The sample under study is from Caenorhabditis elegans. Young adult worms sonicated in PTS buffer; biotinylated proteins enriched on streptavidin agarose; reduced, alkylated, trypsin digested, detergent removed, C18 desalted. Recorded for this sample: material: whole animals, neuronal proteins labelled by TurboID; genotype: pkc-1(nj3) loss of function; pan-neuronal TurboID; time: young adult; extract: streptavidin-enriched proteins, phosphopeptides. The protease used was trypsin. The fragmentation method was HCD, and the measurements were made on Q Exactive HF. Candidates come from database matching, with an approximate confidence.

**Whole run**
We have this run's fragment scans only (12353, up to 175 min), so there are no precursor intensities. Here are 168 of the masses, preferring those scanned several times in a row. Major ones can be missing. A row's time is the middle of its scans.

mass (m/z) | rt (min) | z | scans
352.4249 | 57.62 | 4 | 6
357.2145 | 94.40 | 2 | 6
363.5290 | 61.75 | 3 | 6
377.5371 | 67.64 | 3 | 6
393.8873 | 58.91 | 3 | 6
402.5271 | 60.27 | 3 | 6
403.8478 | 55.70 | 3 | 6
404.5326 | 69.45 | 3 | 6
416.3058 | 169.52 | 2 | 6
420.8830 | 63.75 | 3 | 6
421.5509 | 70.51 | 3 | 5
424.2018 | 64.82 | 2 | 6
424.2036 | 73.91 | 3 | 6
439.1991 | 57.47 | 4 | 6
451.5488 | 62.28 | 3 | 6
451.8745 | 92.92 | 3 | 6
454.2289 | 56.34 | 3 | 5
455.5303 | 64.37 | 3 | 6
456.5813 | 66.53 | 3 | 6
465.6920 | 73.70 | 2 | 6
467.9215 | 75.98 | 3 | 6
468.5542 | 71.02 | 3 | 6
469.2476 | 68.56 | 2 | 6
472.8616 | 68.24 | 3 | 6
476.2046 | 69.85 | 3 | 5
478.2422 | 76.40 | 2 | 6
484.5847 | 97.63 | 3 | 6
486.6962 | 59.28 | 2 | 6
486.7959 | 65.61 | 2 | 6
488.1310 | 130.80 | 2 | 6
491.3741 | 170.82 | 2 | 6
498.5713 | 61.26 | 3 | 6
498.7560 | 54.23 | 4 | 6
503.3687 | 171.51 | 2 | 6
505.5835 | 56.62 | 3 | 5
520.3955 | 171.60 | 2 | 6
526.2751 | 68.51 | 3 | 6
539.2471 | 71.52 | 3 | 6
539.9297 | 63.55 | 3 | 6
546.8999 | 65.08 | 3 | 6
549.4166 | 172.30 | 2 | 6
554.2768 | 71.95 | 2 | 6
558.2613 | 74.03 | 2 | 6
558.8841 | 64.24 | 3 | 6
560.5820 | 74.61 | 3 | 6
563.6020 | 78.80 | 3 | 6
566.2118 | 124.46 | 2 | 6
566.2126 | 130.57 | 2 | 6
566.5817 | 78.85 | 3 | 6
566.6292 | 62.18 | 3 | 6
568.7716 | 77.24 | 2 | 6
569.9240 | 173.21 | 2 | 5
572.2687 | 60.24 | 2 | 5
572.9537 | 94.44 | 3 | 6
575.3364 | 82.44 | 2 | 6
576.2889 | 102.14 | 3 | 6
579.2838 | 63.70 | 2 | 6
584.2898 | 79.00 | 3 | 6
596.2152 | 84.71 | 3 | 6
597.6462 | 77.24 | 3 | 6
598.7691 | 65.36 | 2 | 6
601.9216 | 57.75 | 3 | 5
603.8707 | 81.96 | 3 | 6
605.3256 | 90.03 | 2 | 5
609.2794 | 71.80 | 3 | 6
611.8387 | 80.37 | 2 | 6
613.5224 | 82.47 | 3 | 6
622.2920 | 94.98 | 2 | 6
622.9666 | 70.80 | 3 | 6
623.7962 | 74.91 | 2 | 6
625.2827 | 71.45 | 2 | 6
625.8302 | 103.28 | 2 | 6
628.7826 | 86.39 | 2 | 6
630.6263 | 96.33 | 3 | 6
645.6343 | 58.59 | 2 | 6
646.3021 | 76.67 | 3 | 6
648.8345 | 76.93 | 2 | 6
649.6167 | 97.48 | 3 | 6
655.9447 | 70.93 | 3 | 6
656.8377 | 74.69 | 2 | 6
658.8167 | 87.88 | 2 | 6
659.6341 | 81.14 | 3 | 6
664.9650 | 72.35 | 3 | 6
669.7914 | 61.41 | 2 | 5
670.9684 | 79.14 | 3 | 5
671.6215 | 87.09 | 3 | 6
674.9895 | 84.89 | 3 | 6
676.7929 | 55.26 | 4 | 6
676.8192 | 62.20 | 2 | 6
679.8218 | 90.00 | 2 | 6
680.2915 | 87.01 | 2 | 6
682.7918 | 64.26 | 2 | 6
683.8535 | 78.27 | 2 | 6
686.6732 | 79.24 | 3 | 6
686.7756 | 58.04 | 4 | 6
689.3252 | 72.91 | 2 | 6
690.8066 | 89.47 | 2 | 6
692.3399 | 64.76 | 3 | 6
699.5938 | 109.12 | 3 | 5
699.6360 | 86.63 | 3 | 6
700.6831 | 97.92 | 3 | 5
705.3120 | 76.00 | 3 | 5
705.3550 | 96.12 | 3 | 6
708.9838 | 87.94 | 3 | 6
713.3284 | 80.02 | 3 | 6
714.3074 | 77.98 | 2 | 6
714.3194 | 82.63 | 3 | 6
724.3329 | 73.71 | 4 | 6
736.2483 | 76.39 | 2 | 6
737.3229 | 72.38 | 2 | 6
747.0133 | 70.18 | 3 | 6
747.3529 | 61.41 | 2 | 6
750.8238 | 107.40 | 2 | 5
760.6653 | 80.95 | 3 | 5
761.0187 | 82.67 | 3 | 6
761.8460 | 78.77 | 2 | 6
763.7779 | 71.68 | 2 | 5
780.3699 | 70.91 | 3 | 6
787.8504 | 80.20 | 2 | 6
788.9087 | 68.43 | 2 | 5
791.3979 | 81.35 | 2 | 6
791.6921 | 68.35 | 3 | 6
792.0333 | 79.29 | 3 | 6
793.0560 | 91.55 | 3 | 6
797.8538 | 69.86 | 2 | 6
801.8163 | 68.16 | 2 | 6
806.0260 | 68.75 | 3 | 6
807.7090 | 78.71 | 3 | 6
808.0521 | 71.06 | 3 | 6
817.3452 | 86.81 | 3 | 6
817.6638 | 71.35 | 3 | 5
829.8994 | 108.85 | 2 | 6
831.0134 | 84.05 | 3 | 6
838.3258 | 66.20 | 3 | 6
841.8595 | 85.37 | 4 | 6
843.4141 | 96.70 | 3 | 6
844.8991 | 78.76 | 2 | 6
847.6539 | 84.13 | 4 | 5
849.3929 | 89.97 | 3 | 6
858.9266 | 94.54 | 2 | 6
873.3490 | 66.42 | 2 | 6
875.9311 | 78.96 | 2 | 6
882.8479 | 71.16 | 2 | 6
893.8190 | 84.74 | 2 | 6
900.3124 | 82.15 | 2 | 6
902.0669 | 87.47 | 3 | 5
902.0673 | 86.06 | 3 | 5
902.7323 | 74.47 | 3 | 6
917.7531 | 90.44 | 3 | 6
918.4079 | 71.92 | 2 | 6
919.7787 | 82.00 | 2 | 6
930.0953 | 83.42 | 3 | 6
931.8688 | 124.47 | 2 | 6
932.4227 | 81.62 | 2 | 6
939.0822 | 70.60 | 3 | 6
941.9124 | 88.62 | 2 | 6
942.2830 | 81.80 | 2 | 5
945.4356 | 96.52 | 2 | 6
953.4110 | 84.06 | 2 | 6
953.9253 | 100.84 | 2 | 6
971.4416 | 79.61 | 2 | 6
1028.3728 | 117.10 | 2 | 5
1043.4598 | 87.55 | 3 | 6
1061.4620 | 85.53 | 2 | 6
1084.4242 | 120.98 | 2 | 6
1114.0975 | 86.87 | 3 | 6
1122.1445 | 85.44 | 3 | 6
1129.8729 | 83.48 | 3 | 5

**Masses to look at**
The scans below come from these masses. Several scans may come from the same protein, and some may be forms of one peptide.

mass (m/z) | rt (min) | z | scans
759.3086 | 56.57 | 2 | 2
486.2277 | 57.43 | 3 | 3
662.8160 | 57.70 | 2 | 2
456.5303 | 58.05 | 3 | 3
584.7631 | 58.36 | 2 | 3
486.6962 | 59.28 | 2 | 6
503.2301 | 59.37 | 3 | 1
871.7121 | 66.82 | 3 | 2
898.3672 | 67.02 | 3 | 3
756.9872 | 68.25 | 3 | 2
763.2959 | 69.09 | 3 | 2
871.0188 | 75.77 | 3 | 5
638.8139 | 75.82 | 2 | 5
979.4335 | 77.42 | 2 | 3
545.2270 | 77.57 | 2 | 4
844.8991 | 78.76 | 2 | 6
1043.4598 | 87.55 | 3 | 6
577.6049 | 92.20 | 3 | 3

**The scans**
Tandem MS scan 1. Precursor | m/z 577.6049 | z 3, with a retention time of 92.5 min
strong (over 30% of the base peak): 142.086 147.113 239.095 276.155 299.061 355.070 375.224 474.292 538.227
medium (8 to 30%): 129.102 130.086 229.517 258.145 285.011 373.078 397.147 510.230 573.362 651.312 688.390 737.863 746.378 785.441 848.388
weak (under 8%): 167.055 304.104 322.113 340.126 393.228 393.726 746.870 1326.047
Suggested sequence: [+42.0106]-VDSHGLQS[+79.9663]PDVVVEK 99%
From: FHA domain-containing protein (edc-4, A0A8S4QCB9)
Ions assigned:
b1 142.086
y1 147.113
y3 375.224
y4 474.292
b5 538.227
y2 276.155
y1-NH3 130.086
b6 651.312
y14-H3PO4(2+) 746.378
y6 688.390
y2-H2O 258.145
y1-H2O 129.102
y5 573.362
y7 785.441
a5 510.230
int DSHG 397.147
b8-H3PO4 848.388
y7(2+) isotope 393.726
y7(2+) 393.228
int DSH 340.126
int DSH-H2O 322.113

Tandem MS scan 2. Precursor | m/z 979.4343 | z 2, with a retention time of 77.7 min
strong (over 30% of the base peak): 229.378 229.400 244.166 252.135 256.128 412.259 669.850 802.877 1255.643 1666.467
Suggested sequence: S[+79.9663]SVPAT[+79.9663]PTESNLTTPAPK 45% or SS[+79.9663]VPAT[+79.9663]PTESNLTTPAPK 30%
Positional isomers that this scan does not fully resolve.
From: Aggrecan core protein (CELE_T23E7.2, H2KZS2), if the peptide is right
Ions assigned under the best match:
y12 1255.643
y13-H3PO4(2+) 669.850
y2 244.166
y4 412.259
y15(2+) 802.877
b3-H3PO4 256.128

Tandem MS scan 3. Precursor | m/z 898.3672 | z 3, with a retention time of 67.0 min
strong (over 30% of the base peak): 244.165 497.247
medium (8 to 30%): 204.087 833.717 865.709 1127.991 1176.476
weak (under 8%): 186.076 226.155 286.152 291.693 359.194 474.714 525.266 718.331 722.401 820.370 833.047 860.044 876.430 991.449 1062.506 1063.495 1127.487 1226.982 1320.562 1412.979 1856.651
Suggested sequence: REAAS[+79.9663]PKQS[+79.9663]EEEEADETTSVDPK 90%
From: JNK-interacting protein (unc-16, P34609)
Ions assigned:
y2 244.165
b5-H3PO4 497.247
precursor-H3PO4(3+) 865.709
b21-H3PO4(2+) 1176.476
y2-H2O 226.155
y3 359.194
y10 1062.506
b7-H3PO4 722.401
y8 876.430
b7 820.370
y9 991.449
y12 1320.562
b8(2+) 474.714
b2 286.152

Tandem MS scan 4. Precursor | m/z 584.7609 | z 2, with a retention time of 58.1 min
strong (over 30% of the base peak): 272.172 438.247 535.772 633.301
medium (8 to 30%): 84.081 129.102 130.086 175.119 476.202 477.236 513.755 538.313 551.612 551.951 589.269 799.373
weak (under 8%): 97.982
Suggested sequence: TPYRDPS[+79.9663]PR 90%
From: Tudor domain-containing protein (rsd-6, Q19491)
Ions assigned:
y4-H3PO4 438.247
b5 633.301
precursor-H3PO4(2+) 535.772
y2 272.172
b7-H3PO4 799.373
y1 175.119

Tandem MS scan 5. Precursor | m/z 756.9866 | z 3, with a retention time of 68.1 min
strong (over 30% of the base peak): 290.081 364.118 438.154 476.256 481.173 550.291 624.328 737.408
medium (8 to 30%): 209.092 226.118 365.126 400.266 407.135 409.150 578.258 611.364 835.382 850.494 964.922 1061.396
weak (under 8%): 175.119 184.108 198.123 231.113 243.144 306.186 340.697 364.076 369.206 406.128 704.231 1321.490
Suggested sequence: NKSENEEDDMELGS[+79.9663]PNPKR 90%
From: Ubiquitin carboxyl-terminal hydrolase 47 (CELE_T05H10.1, Q22240)
Ions assigned:
y7-H3PO4 737.408
y5 611.364
b9 1061.396
y17-H3PO4(2+) 964.922
b2-NH3 226.118
y7 835.382
y8-H3PO4 850.494
y3 400.266
y1 175.119
y5(2+) 306.186
b11 1321.490
b2 243.144
y7-H3PO4(2+) 369.206
y6-H3PO4(2+) 340.697

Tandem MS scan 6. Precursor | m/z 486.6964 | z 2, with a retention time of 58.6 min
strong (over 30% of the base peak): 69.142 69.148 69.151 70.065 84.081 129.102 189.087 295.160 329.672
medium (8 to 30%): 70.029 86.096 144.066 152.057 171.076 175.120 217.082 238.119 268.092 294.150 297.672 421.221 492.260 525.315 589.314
Suggested sequence: DTS[+79.9663]PAM[+15.9949]VR 99%
From: Aggrecan core protein (CELE_T23E7.2, H2KZS2)
Ions assigned:
y6-H3PO4(2+) 329.672
imm P 70.065
y5(2+) 295.160
a2 189.087
y4-NH3(2+) 238.119
y4 492.260
y5 589.314
y5-CH4SO 525.315
y3 421.221
b2 217.082
y1 175.120

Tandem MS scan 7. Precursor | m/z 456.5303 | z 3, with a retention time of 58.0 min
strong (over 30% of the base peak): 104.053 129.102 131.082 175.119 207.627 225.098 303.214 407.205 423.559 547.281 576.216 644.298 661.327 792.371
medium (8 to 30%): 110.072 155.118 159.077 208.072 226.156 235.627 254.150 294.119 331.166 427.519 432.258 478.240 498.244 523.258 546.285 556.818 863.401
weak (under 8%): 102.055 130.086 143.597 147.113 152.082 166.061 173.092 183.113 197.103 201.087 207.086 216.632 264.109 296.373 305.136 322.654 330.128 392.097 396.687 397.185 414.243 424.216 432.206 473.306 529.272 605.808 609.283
Suggested sequence: SHS[+79.9663]IAMNDEKR 99%
From: Excitatory amino acid transporter (glt-1, Q10901)
Ions assigned:
b2 225.098
imm M 104.053
y5 661.327
b5 576.216
y1 175.119
b4-H3PO4 407.205
y2 303.214
y5-NH3 644.298
y3-H2O(2+) 207.627
y4 547.281
y6 792.371
imm H 110.072
y9-H3PO4(2+) 523.258
b5-H3PO4 478.240
y3 432.258
b3-H3PO4 294.119
y5(2+) 331.166
y10(3+) 427.519
y7 863.401
y7(2+) 432.206
imm E 102.055
a2 197.103
y4-H2O 529.272
b2-H2O 207.086
y6(2+) isotope 397.185
y6(2+) 396.687
y3-H2O 414.243
y5-NH3(2+) 322.654
y3(2+) 216.632
b6-H3PO4 609.283
y2-NH3(2+) 143.597
b3 392.097

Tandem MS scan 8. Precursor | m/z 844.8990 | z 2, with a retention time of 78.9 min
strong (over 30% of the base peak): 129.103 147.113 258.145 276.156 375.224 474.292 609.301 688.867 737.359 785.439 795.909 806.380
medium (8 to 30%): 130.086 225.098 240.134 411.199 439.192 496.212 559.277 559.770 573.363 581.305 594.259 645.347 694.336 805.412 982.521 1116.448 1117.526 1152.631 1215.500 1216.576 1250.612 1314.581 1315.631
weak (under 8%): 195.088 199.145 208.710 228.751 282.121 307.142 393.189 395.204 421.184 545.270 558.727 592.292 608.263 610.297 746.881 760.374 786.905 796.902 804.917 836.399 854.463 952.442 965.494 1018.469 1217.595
Compared with scan 1, the neutral mass is about 42.01 Da lighter. Shared peaks include that scan's y1, y2, y3, y4, y5 and y7. Moved by the same mass: scan 1's b5 to 496.212, b6 to 609.301.
Suggested sequence: VDSHGLQS[+79.9663]PDVVVEK 99%
From: FHA domain-containing protein (edc-4, A0A8S4QCB9)
Ions assigned:
precursor-H3PO4(2+) 795.909
y3 375.224
y2 276.156
y7 785.439
y2-H2O 258.145
y1 147.113
b6 609.301
b8-H3PO4 806.380
y4 474.292
y1-H2O 129.103
y13-H3PO4(2+) 688.867
b7 737.359
b11 1215.500
b5 496.212
y11-H3PO4 1152.631
b12-H3PO4 1216.576
b4 439.192
b11-H3PO4(2+) 559.277
y5 573.363
b12 1314.581
y11 1250.612
a4 411.199
b11-H3PO4 1117.526
y1-NH3 130.086
y12-H3PO4(2+) 645.347
int SH 225.098
y9-H3PO4 982.521
b10 1116.448
a6 581.305
y12(2+) 694.336
b10-H3PO4 1018.469
b4-H2O 421.184
precursor-NH3(2+) 836.399
y8 952.442
y8-H3PO4 854.463
int SHGL 395.204
b10(2+) 558.727
int VV 199.145
b11(2+) 608.263
int HG 195.088
int SHG 282.121

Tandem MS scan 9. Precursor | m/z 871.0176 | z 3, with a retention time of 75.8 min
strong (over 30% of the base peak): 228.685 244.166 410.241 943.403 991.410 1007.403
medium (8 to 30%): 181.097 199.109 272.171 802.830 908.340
Suggested sequence: KM[+15.9949]EDSEDGVPTYC[+57.0215]SNDMKPS[+79.9663]PK 60%
From: JNK-interacting protein (unc-16, P34609), if the peptide is right
Ions assigned:
y4-H3PO4 410.241
y2 244.166
b9 1007.403
b9-CH4SO 943.403
y13(2+) 802.830
b8 908.340
int PT-H2O 181.097
int PT 199.109

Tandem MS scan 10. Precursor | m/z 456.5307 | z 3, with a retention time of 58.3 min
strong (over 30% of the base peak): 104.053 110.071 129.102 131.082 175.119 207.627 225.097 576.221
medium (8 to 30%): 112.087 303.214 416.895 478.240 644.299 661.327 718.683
The same precursor as scan 7 and at about the same time. Shared peaks include that scan's b2, b5, y1, y2 and y5.
Suggested sequence: SHS[+79.9663]IAMNDEKR 70% or S[+79.9663]HSIAMNDEKR 30%
Positional isomers that this scan does not fully resolve.
From: Excitatory amino acid transporter (glt-1, Q10901)
Ions assigned under the best match:
y1 175.119
b2 225.097
imm M 104.053
b5 576.221
imm H 110.071
y3-H2O(2+) 207.627
y5-NH3 644.299
y5 661.327
b5-H3PO4 478.240
y2 303.214
imm R-NH3 112.087

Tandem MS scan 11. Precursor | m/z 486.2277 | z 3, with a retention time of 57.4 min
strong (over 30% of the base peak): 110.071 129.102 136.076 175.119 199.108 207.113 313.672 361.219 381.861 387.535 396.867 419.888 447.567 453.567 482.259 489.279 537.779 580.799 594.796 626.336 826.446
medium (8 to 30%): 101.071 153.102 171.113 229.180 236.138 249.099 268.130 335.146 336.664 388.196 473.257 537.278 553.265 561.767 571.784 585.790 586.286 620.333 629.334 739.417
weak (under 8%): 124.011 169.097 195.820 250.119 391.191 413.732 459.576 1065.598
Suggested sequence: TPS[+79.9663]QHSIHQSVR 98%
From: ZZ-type domain-containing protein (sqst-2, Q9N3Z0)
Ions assigned:
imm H 110.071
y4 489.279
y5(2+) 313.672
y5 626.336
y10-H3PO4(2+) 580.799
y1 175.119
y7 826.446
y3 361.219
b2 199.108
y9-NH3(2+) 537.779
precursor-H3PO4(3+) 453.567
y8(2+) 482.259
a2 171.113
y8-H2O(2+) 473.257
y6 739.417
imm Q 101.071
b3-H3PO4 268.130
y4-H2O(2+) 236.138
y9-H2O(2+) 537.278
y7(2+) 413.732

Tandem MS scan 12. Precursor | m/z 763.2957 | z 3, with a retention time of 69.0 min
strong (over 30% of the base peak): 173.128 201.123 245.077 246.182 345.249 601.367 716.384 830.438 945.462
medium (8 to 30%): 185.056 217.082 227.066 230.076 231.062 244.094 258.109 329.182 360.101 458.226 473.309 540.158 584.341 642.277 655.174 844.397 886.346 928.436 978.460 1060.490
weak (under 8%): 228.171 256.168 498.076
Suggested sequence: SLQES[+79.9663]DDEDEDDNDQQVVK 99%
From: SRP54-type proteins GTP-binding domain-containing protein (CELE_F38A1.8, G4RYA5)
Ions assigned:
y3(2+) 173.128
y2 246.182
int DE 245.077
y3 345.249
b2 201.123
y7 830.438
y5 601.367
y8 945.462
y4 473.309
y9 1060.490
b3 329.182
b8-H3PO4 886.346
int DE-CO 217.082
y5-NH3 584.341
int QE 258.109
int DE-H2O 227.066
int DD 231.062
int DQ 244.094
y8-NH3 928.436
int DN 230.076
b6-H3PO4 642.277
int DDE 360.101
b4 458.226
y2-H2O 228.171

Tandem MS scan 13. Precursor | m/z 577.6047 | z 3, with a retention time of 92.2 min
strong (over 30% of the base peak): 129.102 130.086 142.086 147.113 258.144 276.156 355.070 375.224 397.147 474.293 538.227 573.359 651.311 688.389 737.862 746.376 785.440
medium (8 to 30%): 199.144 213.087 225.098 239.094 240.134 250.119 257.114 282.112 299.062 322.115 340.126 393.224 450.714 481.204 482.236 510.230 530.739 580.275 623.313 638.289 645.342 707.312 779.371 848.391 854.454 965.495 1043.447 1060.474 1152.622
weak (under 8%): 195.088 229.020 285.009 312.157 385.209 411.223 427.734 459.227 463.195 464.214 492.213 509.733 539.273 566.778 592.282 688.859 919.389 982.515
Same precursor as scan 1 and at about the same time. Shared peaks include scan 1's y1, y2, y3, y4, y5, y6, y7 and y7(2+).
Suggested sequence: [+42.0106]-VDSHGLQS[+79.9663]PDVVVEK 99%
From: FHA domain-containing protein (edc-4, A0A8S4QCB9)
Ions assigned:
b1 142.086
y3 375.224
y1 147.113
y4 474.293
y2 276.156
y14-H3PO4(2+) 746.376
y2-H2O 258.144
b5 538.227
y1-H2O 129.102
y7 785.440
y6 688.389
b6 651.311
y1-NH3 130.086
y5 573.359
int DSHG 397.147
y7(2+) 393.224
a5 510.230
y12-H3PO4(2+) 645.342
b7 779.371
int DSH 340.126
b8-H3PO4 848.391
b2 257.114
int PD 213.087
b11-H3PO4(2+) 580.275
int VV 199.144
int DSH-H2O 322.115
y11-H3PO4 1152.622
int SH 225.098
b4 481.204
b10-H3PO4(2+) 530.739
a6 623.313
b10-H3PO4 1060.474
y8-H3PO4 854.454
int PDV 312.157
y9-H3PO4 982.515
int PDVV 411.223
y8-H3PO4(2+) 427.734
y13-H3PO4(2+) 688.859
int HG 195.088
b4-H2O 463.195

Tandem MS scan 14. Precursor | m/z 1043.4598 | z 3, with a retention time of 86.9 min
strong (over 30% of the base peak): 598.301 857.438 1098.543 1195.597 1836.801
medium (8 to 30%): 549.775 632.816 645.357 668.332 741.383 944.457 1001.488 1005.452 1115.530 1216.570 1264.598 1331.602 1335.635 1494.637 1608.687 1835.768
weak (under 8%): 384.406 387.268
Suggested sequence: KPVESAEESSATDYNSAS[+79.9663]PPGSPDEEVLR 95%
From: SRP54-type proteins GTP-binding domain-containing protein (CELE_F38A1.8, G4RYA5)
Ions assigned:
y11(2+) 598.301
y10 1098.543
y7 857.438
y11 1195.597
y9 1001.488
b13 1331.602
y12-H3PO4(2+) 632.816
y13-H3PO4(2+) 668.332
y5 645.357
b12 1216.570
y8 944.457
b15 1608.687
b11 1115.530
b7 741.383
y10(2+) 549.775
y3 387.268

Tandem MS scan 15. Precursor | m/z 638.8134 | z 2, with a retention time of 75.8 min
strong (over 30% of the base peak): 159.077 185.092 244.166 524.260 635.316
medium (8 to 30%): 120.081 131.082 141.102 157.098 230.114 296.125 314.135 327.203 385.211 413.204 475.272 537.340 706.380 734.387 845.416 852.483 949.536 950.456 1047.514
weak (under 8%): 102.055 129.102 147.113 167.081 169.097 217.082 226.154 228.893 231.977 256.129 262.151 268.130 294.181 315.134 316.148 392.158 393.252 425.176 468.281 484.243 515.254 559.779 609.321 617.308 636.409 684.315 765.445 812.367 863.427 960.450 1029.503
Suggested sequence: SAAPSEVPLT[+79.9663]PK 99%
From: Aggrecan core protein (CELE_T23E7.2, H2KZS2)
Ions assigned:
b2 159.077
y5 635.316
y9(2+) 524.260
int PS 185.092
y2 244.166
a2 131.082
y8 950.456
y9 1047.514
y9-H3PO4(2+) 475.272
int PSEV 413.204
int PSE 314.135
b3 230.114
y6 734.387
y9-H3PO4 949.536
y5-H3PO4 537.340
int PSE-H2O 296.125
y8-H3PO4 852.483
y7-H2O 845.416
int AP-CO 141.102
int PS-CO 157.098
y3-H3PO4 327.203
int PLT[+79.9663] 392.158
int AP 169.097
y7-H3PO4 765.445
y1-H2O 129.102
y2-H2O 226.154
y6-H3PO4 636.409
int PS-H2O 167.081
int SE 217.082
y10(2+) 559.779
y5-H2O 617.308
y9-H2O 1029.503
y9-H2O(2+) 515.254
y7 863.427
int APS 256.129
imm E 102.055
y1 147.113
int SEV 316.148
y3 425.176

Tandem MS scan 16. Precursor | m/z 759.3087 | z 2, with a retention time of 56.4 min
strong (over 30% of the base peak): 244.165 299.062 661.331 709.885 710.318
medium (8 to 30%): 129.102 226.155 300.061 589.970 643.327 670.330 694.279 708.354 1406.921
Suggested sequence: VTC[+57.0215]GPKT[+79.9663]PEGS[+79.9663]PK 70% or VT[+79.9663]C[+57.0215]GPKTPEGS[+79.9663]PK 20%
Positional isomers that this scan does not fully resolve.
From: ELM2 domain-containing protein (CELE_F18E9.1, Q19571)
Ions assigned under the best match:
precursor-H3PO4(2+) 710.318
y2 244.165
y2-H2O 226.155
b6 643.327
y6 694.279
y1-H2O 129.102

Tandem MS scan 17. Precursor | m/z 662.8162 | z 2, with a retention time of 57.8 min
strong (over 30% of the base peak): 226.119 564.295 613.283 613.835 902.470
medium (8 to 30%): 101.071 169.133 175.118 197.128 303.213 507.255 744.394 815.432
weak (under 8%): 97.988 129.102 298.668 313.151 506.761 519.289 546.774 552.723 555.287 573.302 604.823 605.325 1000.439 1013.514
Suggested sequence: VPQSAGS[+79.9663]VSEKR 95%
From: Acetylcholine receptor subunit alpha-type deg-3 (deg-3, P54244)
Ions assigned:
y11-H3PO4(2+) 564.295
precursor-H3PO4(2+) 613.835
y11(2+) 613.283
int PQ 226.119
y9-H3PO4 902.470
imm Q 101.071
y1 175.118
y7-H3PO4 744.394
y8-H3PO4 815.432
a2 169.133
y2 303.213
b2 197.128
y9 1000.439
y4 519.289
int PQS 313.151

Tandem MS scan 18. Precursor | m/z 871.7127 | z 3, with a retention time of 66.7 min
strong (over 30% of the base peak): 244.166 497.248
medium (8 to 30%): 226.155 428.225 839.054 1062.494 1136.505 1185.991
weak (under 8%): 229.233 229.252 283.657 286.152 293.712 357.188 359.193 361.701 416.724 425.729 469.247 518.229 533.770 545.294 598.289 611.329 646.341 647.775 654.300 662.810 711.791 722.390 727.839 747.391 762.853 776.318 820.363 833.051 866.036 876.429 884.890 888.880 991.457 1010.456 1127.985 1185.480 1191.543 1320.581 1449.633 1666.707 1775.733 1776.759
Compared with scan 3, the neutral mass is about 79.96 Da lighter. Shared peaks include that scan's b2, b7, y2, y3, y8, y9, y10 and y12.
Suggested sequence: REAAS[+79.9663]PKQSEEEEADETTSVDPK 99%
From: JNK-interacting protein (unc-16, P34609)
Ions assigned:
y2 244.166
b5-H3PO4 497.248
precursor-H3PO4(3+) 839.054
y2-H2O 226.155
b21-H3PO4(2+) 1136.505
b21(2+) isotope 1185.991
b4 428.225
y10 1062.494
b7 820.363
b21(2+) 1185.480
y11 1191.543
b7-H3PO4 722.390
y3 359.193
b8-H3PO4(2+) 425.729
b10-H3PO4(2+) 533.770
y9 991.457
y7 747.391
b7-H3PO4(2+) 361.701
y8 876.429
y16-H2O 1775.733
y13 1449.633
y12 1320.581
b20(2+) 1127.985
b13(2+) 776.318
b2 286.152
b16-H3PO4(2+) 884.890
b11-H3PO4(2+) 598.289
b14-H3PO4(2+) 762.853
y16-NH3(2+) 888.880
y5 545.294
b12-H3PO4(2+) 662.810
y6 646.341
precursor-NH3(3+) 866.036
b3 357.188
b12(2+) 711.791
b9-H3PO4(2+) 469.247
b9(2+) 518.229

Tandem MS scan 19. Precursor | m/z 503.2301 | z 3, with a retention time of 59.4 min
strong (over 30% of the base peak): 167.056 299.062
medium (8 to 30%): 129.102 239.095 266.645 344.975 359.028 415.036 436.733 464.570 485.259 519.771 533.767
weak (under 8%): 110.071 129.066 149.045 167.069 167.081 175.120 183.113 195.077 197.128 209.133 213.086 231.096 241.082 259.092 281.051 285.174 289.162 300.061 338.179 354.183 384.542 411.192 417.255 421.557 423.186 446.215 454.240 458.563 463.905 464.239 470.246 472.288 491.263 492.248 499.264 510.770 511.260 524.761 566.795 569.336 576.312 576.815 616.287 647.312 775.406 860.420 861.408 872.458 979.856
Suggested sequence: EEIS[+79.9663]PPKDDKNR 99%
From: Uncharacterized protein ZK1098.2 (ZK1098.2, P34601)
Ions assigned:
y9-H3PO4(2+) 519.771
y4(2+) 266.645
y8(2+) 485.259
y7(2+) 436.733
b2-H2O 241.082
y10-H3PO4(2+) isotope 576.815
y1 175.120
y3 417.255
y7 872.458
y10-H3PO4(2+) 576.312
a2 231.096
y2 289.162
y3(2+) 209.133
y5 647.312
y6 775.406
b2 259.092

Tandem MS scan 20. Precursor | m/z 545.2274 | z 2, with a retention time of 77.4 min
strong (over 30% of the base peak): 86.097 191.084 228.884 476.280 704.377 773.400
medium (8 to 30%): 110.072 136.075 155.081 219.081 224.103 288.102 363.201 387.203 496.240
Suggested sequence: M[+15.9949]AS[+79.9663]PMSTLR 90%
From: Acetylcholine receptor subunit alpha-type deg-3 (deg-3, P54244)
Ions assigned:
y6 704.377
y4 476.280
y7-H3PO4 773.400
a2 191.084
imm L/I 86.097
b3-H3PO4 288.102
b2 219.081
precursor-H3PO4(2+) 496.240
y7-H3PO4(2+) 387.203
b2-CH4SO 155.081

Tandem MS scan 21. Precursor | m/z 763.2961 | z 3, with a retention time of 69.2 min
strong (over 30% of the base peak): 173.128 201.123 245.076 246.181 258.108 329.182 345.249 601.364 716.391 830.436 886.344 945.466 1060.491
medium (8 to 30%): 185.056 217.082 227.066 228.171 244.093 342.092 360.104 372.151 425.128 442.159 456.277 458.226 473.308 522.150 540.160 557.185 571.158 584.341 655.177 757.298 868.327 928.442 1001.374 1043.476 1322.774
Same precursor as scan 12 and at about the same time. Recurring here: scan 12's y2, y3, y3(2+), y4, y5, y7, y8 and y9.
Suggested sequence: SLQES[+79.9663]DDEDEDDNDQQVVK 99%
From: SRP54-type proteins GTP-binding domain-containing protein (CELE_F38A1.8, G4RYA5)
Ions assigned:
y3(2+) 173.128
y2 246.181
int DE 245.076
b2 201.123
y6 716.391
y9 1060.491
y5 601.364
y3 345.249
y8 945.466
y7 830.436
b3 329.182
b8-H3PO4 886.344
int QE 258.108
y4 473.308
y5-NH3 584.341
b9-H3PO4 1001.374
int DQQ 372.151
y2-H2O 228.171
int DE-H2O 227.066
int DDE 360.104
int DDE-H2O 342.092
y8-NH3 928.442
b4 458.226
int DQ 244.093
precursor-H2O(3+) 757.298
y4-NH3 456.277
int DE-CO 217.082

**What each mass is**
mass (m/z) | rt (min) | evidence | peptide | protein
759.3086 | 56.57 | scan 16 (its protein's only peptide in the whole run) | VTC[+57.0215]GPKT[+79.9663]PEGS[+79.9663]PK (site uncertain) | ELM2 domain-containing protein (Q19571) (rests on one peptide)
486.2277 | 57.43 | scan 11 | TPS[+79.9663]QHSIHQSVR | sqst-2
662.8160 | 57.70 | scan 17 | VPQSAGS[+79.9663]VSEKR | deg-3
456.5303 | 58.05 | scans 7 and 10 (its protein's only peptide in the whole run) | SHS[+79.9663]IAMNDEKR | glt-1 (rests on one peptide)
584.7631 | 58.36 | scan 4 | TPYRDPS[+79.9663]PR | rsd-6
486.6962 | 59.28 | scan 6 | DTS[+79.9663]PAM[+15.9949]VR | Aggrecan core protein (H2KZS2)
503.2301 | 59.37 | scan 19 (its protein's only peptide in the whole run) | EEIS[+79.9663]PPKDDKNR | ZK1098.2 (rests on one peptide)
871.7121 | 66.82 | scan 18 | REAAS[+79.9663]PKQSEEEEADETTSVDPK | unc-16
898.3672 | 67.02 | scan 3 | REAAS[+79.9663]PKQS[+79.9663]EEEEADETTSVDPK | unc-16
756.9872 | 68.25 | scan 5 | NKSENEEDDMELGS[+79.9663]PNPKR | Ubiquitin carboxyl-terminal hydrolase 47 (Q22240)
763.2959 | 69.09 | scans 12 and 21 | SLQES[+79.9663]DDEDEDDNDQQVVK | SRP54-type proteins GTP-binding domain-containing protein (G4RYA5)
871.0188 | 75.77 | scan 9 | KM[+15.9949]EDSEDGVPTYC[+57.0215]SNDMKPS[+79.9663]PK (uncertain) | unc-16, if the peptide is right
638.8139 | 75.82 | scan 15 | SAAPSEVPLT[+79.9663]PK | Aggrecan core protein (H2KZS2)
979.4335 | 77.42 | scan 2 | S[+79.9663]SVPAT[+79.9663]PTESNLTTPAPK (only a guess) | Aggrecan core protein (H2KZS2), if the peptide is right
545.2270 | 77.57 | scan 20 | M[+15.9949]AS[+79.9663]PMSTLR | deg-3
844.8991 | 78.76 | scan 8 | VDSHGLQS[+79.9663]PDVVVEK | edc-4
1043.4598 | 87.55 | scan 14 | KPVESAEESSATDYNSAS[+79.9663]PPGSPDEEVLR | SRP54-type proteins GTP-binding domain-containing protein (G4RYA5)
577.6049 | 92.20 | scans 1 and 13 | [+42.0106]-VDSHGLQS[+79.9663]PDVVVEK | edc-4

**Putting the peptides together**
- Scans 6 and 15: 2 peptides of Aggrecan core protein (CELE_T23E7.2, H2KZS2). These scans cover residues 339-350 and 861-868 of its 988 residues. Scan 2 may belong here too.
- Scans 12, 14 and 21: 2 peptides of SRP54-type proteins GTP-binding domain-containing protein (CELE_F38A1.8, G4RYA5). These scans cover residues 180-208 and 291-309 of its 625 residues.
- Scans 17 and 20: 2 peptides of Acetylcholine receptor subunit alpha-type deg-3 (deg-3, P54244). These scans cover residues 425-445 of its 564 residues.